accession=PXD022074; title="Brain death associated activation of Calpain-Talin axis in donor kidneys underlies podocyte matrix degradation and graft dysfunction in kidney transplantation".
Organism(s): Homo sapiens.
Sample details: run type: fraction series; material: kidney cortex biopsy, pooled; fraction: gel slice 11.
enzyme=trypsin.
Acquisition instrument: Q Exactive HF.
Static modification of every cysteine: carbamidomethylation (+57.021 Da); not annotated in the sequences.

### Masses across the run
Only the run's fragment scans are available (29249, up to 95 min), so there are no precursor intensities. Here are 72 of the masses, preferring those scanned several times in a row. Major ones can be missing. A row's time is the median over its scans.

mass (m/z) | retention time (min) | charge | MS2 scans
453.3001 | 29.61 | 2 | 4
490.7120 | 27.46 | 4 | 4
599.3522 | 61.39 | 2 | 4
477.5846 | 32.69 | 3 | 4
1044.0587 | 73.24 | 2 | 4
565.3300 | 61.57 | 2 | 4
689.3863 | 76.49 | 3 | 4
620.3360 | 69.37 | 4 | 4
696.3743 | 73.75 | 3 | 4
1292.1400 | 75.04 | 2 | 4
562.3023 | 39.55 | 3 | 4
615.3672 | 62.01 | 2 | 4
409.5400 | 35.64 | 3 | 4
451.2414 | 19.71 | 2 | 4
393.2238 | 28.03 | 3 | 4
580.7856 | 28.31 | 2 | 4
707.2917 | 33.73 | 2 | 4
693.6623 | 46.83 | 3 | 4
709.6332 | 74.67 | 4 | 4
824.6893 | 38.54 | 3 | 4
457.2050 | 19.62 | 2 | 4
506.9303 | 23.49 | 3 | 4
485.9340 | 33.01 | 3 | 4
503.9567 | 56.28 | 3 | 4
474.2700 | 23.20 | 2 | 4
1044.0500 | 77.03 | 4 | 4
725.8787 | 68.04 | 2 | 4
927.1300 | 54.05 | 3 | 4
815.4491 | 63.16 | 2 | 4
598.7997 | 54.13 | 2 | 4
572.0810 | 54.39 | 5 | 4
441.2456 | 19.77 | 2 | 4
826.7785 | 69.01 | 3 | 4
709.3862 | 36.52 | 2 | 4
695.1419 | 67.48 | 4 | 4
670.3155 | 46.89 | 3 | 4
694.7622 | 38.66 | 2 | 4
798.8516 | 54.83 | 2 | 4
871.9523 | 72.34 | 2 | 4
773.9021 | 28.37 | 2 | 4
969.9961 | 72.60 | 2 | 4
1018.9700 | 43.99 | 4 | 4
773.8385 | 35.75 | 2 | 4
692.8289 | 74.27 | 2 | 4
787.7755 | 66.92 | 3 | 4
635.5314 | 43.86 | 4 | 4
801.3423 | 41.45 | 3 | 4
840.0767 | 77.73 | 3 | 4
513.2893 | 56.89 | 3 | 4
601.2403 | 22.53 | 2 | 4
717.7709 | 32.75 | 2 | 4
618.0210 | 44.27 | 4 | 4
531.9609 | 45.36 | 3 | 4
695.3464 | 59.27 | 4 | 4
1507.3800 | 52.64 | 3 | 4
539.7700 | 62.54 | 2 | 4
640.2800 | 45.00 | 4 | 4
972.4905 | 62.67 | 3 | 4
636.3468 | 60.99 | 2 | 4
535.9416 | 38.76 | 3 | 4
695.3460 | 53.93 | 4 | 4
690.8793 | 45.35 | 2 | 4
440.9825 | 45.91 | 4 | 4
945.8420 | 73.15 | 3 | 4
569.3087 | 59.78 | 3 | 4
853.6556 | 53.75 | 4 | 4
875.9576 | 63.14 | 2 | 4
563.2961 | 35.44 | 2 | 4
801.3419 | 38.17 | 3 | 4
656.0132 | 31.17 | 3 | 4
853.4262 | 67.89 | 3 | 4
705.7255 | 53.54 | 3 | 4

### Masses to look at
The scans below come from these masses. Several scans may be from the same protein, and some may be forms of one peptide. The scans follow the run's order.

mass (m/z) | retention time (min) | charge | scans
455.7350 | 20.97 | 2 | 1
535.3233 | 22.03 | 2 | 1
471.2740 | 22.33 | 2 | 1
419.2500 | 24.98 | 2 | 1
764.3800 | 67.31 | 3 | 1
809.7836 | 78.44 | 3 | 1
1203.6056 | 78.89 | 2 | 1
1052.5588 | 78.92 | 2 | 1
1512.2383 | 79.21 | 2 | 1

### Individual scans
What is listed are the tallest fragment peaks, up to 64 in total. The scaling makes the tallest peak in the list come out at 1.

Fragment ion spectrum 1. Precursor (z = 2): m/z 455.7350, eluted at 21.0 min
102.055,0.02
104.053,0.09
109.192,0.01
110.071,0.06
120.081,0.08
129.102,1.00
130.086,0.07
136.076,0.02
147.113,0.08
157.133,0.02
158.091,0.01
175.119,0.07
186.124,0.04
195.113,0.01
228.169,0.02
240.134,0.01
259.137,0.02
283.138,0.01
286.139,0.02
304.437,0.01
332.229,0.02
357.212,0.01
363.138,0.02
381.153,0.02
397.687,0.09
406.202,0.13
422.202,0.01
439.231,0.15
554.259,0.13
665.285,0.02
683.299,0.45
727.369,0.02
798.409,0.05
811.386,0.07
Assigned peaks:
- y1, 175.119
- y3, 439.231
- y4, 554.259
- y5, 683.299
- y6, 811.386
- y6 2+, 406.202
- b2, 228.169
- b3, 357.212
- y1-NH3, 158.091
- y2-NH3, 259.137
- y3-NH3, 422.202
- y5-H2O, 665.285
- y6-NH3 2+, 397.687
- imm E, 102.055
- imm Y, 136.076
Proposed sequence: VKEDYTR
Estimated confidence: 99%
Runners-up: -
Protein: Polypeptide N-acetylgalactosaminyltransferase 14 (GALNT14, Q96FL9)

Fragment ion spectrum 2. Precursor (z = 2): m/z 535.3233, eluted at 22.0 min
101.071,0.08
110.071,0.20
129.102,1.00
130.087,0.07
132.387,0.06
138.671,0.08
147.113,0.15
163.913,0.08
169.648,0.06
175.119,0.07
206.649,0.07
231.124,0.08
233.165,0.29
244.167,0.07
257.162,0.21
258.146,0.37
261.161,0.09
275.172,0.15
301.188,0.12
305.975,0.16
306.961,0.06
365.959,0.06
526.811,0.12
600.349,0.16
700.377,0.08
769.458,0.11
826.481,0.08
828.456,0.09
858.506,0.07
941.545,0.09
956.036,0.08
Assigned peaks:
- y1, 147.113
- y2, 244.167
- y3, 301.188
- y7, 828.456
- y8, 941.545
- b6, 769.458
- b7, 826.481
- y1-H2O, 129.102
- y1-NH3, 130.087
- p-NH3 2+, 526.811
Proposed sequence: KILREEGPK
Estimated confidence: 99%
Runners-up: -
Protein: Electrogenic aspartate/glutamate antiporter SLC25A13, mitochondrial (SLC25A13, Q9UJS0)

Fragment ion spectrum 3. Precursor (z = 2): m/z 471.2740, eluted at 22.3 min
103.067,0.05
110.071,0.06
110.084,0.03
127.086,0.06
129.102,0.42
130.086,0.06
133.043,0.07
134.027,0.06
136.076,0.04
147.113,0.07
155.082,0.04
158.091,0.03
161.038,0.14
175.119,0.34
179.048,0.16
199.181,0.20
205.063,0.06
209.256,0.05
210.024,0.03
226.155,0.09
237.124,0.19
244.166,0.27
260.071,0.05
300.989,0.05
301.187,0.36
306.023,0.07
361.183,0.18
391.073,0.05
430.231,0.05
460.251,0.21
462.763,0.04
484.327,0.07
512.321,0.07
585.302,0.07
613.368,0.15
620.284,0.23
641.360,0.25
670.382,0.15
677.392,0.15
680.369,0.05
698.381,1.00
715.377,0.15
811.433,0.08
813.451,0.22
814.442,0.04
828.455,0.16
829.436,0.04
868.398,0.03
Compared with scan 2, this peptide measures about 128.10 Da lighter. Recurring here: scan 2's y1, y2, y3 and y7. Moved by the same mass: scan 2's b6 to 641.360 (b5 here), b7 to 698.381 (b6 here).
Assigned peaks:
- y1, 147.113
- y2, 244.166
- y3, 301.187
- y4, 430.231
- y6, 715.377
- y7, 828.455
- b4, 512.321
- b5, 641.360
- b6, 698.381
- y1-H2O, 129.102
- y1-NH3, 130.086
- y2-H2O, 226.155
- y7-NH3, 811.433
- b6-H2O, 680.369
- a2, 199.181
- a4, 484.327
- a5, 613.368
- p-NH3 2+, 462.763
- int. GP-CO, 127.086
- int. GP, 155.082
Proposed sequence: ILREEGPK
Estimated confidence: 99%
Runners-up: -
Protein: Electrogenic aspartate/glutamate antiporter SLC25A13, mitochondrial (SLC25A13, Q9UJS0)

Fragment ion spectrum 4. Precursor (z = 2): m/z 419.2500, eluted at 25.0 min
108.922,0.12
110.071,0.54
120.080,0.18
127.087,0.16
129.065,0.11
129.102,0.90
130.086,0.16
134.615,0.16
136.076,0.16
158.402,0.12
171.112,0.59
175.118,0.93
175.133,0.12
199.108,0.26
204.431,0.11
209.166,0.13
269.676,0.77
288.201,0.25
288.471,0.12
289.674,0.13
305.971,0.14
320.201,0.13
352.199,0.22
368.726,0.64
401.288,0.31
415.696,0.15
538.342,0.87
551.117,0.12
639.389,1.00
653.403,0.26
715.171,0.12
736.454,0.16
Assigned peaks:
- y1, 175.118
- y2, 288.201
- y3, 401.288
- y4, 538.342
- y4 2+, 269.676
- y5, 639.389
- y5 2+, 320.201
- y6, 736.454
- y6 2+, 368.726
- b2, 199.108
- a2, 171.112
- int. THL, 352.199
- imm H, 110.071
Proposed sequence: TPTHLIR
Estimated confidence: 99%
Runners-up: -
Protein: Polypeptide N-acetylgalactosaminyltransferase 14 (GALNT14, Q96FL9)

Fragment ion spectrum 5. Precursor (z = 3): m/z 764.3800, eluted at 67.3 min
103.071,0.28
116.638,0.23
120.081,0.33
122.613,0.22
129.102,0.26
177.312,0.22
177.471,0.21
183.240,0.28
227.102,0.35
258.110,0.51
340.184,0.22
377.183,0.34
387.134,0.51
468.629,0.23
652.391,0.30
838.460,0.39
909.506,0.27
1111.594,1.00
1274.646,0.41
Assigned peaks:
- y6, 652.391
- y7, 838.460
- y8, 909.506
- y10, 1111.594
- y11, 1274.646
- b3, 258.110
- int. PE, 227.102
- int. PEL, 340.184
- int. CPE, 387.134
- imm F, 120.081
Proposed sequence: AADFLCPELYTTAWAHVAVR
Estimated confidence: 90%
Runners-up: -
Protein: Peroxisomal acyl-coenzyme A oxidase 2 (ACOX2, Q99424)

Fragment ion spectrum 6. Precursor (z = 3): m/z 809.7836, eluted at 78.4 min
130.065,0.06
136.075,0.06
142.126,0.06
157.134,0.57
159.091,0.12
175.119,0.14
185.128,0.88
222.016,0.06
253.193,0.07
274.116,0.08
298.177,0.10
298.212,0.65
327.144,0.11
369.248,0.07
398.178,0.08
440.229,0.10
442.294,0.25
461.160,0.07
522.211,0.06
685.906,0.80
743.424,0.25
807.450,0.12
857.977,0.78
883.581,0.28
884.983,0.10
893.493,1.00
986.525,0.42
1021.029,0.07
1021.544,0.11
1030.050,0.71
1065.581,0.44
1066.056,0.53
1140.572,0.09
Assigned peaks:
- y1, 175.119
- y8, 883.581
- y8 2+, 442.294
- y13 2+, 685.906
- y14 2+, 743.424
- y15 2+, 807.450
- y16 2+, 857.977
- y17 2+, 893.493
- y18 2+, 986.525
- y19 2+, 1030.050
- y20 2+, 1065.581
- b2, 185.128
- b3, 298.212
- b4, 369.248
- y17-NH3 2+, 884.983
- y19-H2O 2+, 1021.029
- y19-NH3 2+, 1021.544
- a2, 157.134
- int. SW, 274.116
- imm W, 159.091
Proposed sequence: ALLASWATQDSATLDALLAALRR
Estimated confidence: 99%
Runners-up: -
Protein: Tumor necrosis factor receptor superfamily member 16 (NGFR, P08138)

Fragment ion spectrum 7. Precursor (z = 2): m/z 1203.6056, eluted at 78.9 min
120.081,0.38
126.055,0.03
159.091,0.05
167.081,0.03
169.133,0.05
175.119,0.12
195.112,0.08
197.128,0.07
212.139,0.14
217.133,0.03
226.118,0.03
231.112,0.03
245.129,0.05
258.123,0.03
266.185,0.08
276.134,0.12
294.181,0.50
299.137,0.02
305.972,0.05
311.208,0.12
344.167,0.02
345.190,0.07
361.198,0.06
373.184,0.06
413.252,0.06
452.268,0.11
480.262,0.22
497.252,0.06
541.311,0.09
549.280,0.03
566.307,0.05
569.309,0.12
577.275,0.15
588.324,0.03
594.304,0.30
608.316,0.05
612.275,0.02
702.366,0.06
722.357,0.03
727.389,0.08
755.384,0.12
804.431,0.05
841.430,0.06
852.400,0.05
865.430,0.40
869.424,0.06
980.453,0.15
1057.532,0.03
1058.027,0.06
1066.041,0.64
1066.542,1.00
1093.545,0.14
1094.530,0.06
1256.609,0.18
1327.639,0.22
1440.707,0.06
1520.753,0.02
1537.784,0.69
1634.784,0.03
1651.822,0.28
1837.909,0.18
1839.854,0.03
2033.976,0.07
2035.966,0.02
Assigned peaks:
- y1, 175.119
- y2, 361.198
- y4, 588.324
- y5, 702.366
- y6, 865.430
- y7, 980.453
- y8, 1093.545
- y9, 1256.609
- y10, 1327.639
- y11, 1440.707
- y12, 1537.784
- y13, 1651.822
- y14, 1837.909
- y17 2+, 1066.041
- b3, 276.134
- b4, 373.184
- b6, 569.309
- b7, 755.384
- b8, 869.424
- y2-NH3, 344.167
- y12-NH3, 1520.753
- y13-NH3, 1634.784
- y17-NH3 2+, 1057.532
- b3-H2O, 258.123
- b8-NH3, 852.400
- a4, 345.190
- a6, 541.311
- a7, 727.389
- a8, 841.430
- int. PV-CO, 169.133
- int. PP, 195.112
- int. PV, 197.128
- int. FP-CO, 217.133
- int. FP, 245.129
- int. PPV, 294.181
- int. PPVW, 480.262
- int. PVWN, 497.252
- int. PPVWN, 594.304
- imm F, 120.081
- imm W, 159.091
- y17-NH3 2+ isotope, 1058.027
- y17 2+ isotope, 1066.542
Proposed sequence: GAFPPVWNPIAYLDYNNLWR
Estimated confidence: 99%
Runners-up: -
Protein: Amine oxidase [flavin-containing] A (MAOA, P21397)

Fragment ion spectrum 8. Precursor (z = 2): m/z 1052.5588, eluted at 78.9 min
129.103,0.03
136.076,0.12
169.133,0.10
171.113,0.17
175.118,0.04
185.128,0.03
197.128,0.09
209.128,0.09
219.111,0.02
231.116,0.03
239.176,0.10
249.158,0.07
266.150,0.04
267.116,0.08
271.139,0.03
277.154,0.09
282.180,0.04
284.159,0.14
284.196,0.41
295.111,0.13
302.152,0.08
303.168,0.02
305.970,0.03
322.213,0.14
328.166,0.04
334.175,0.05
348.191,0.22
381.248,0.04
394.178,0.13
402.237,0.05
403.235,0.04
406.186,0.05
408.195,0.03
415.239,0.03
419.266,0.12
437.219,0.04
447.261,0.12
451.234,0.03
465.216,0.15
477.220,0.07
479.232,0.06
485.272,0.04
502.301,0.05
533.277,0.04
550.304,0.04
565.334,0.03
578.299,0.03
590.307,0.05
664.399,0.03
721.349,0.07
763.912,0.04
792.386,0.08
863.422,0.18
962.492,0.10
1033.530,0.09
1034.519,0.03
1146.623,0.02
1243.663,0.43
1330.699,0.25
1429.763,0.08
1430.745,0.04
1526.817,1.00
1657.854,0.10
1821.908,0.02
Assigned peaks:
- y1, 175.118
- y3, 406.186
- y4, 477.220
- y5, 590.307
- y6, 721.349
- y7, 792.386
- y8, 863.422
- y9, 962.492
- y10, 1033.530
- y11, 1146.623
- y12, 1243.663
- y13, 1330.699
- y14, 1429.763
- y15, 1526.817
- y15 2+, 763.912
- y16, 1657.854
- b2, 171.113
- b3, 284.196
- b4, 447.261
- b5, 578.299
- a4, 419.266
- a5, 550.304
- int. PV-CO, 169.133
- int. AI, 185.128
- int. PV, 197.128
- int. IY-CO, 249.158
- int. PVS-H2O, 266.150
- int. YM-CO, 267.116
- int. IY, 277.154
- int. PLA, 282.180
- int. PVS, 284.159
- int. YM, 295.111
- int. MPV, 328.166
- int. AIY, 348.191
- int. PLAV, 381.248
- int. IYM, 408.195
- int. AIYM, 479.232
- int. PVSPLA, 565.334
- imm Y, 136.076
Proposed sequence: VAIYMPVSPLAVAAMLACAR
Estimated confidence: 99%
Runners-up: -
Protein: Acetyl-coenzyme A synthetase 2-like, mitochondrial (ACSS1, Q9NUB1)

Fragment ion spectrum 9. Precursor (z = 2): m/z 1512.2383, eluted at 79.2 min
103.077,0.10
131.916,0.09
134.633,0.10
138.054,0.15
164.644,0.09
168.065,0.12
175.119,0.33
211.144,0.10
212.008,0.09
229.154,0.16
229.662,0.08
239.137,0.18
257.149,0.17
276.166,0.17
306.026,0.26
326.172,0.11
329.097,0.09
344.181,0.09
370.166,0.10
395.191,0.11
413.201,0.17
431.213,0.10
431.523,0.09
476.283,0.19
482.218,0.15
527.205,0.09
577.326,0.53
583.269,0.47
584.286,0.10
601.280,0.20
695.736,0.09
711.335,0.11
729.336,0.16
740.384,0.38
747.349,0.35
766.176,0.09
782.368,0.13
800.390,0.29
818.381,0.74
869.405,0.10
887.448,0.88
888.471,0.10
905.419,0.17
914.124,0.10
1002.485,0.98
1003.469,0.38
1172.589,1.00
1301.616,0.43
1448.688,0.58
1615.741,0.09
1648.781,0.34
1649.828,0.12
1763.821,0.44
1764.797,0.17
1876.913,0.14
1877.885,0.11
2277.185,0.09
Assigned peaks:
- y1, 175.119
- y2, 276.166
- y4, 476.283
- y5, 577.326
- y6, 740.384
- y7, 887.448
- y8, 1002.485
- y10, 1172.589
- y11, 1301.616
- y12, 1448.688
- y15, 1763.821
- y16, 1876.913
- b2, 257.149
- b3, 344.181
- b4, 431.213
- b7, 747.349
- b8, 818.381
- b9, 905.419
- b2-H2O, 239.137
- b3-H2O, 326.172
- b4-H2O, 413.201
- b6-H2O, 601.280
- b7-H2O, 729.336
- b8-H2O, 800.390
- a2, 229.154
Proposed sequence: [Acetyl]-TLSSSTQASLEIDSLFEGIDFYTSITR
Estimated confidence: 90%
Runners-up: -
Protein: Heat shock 70 kDa protein 1A (HSPA1A, P0DMV8)

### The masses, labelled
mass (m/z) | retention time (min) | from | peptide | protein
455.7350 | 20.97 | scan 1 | VKEDYTR | GALNT14
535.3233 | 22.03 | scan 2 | KILREEGPK | SLC25A13
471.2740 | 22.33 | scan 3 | ILREEGPK | SLC25A13
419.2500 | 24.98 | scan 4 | TPTHLIR | GALNT14
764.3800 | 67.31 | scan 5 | AADFLCPELYTTAWAHVAVR | ACOX2
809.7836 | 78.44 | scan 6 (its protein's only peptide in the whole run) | ALLASWATQDSATLDALLAALRR | NGFR (rests on one peptide)
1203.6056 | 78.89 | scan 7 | GAFPPVWNPIAYLDYNNLWR | MAOA
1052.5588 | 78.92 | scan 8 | VAIYMPVSPLAVAAMLACAR | ACSS1
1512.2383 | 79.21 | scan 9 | [Acetyl]-TLSSSTQASLEIDSLFEGIDFYTSITR | HSPA1A

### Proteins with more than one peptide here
- Scans 1 and 4: 2 peptides of Polypeptide N-acetylgalactosaminyltransferase 14 (GALNT14, Q96FL9). These scans cover residues 138-144 and 216-222 of its 552 residues.
- Scans 2 and 3: 2 peptides of Electrogenic aspartate/glutamate antiporter SLC25A13, mitochondrial (SLC25A13, Q9UJS0). These scans cover residues 568-576 of its 675 residues.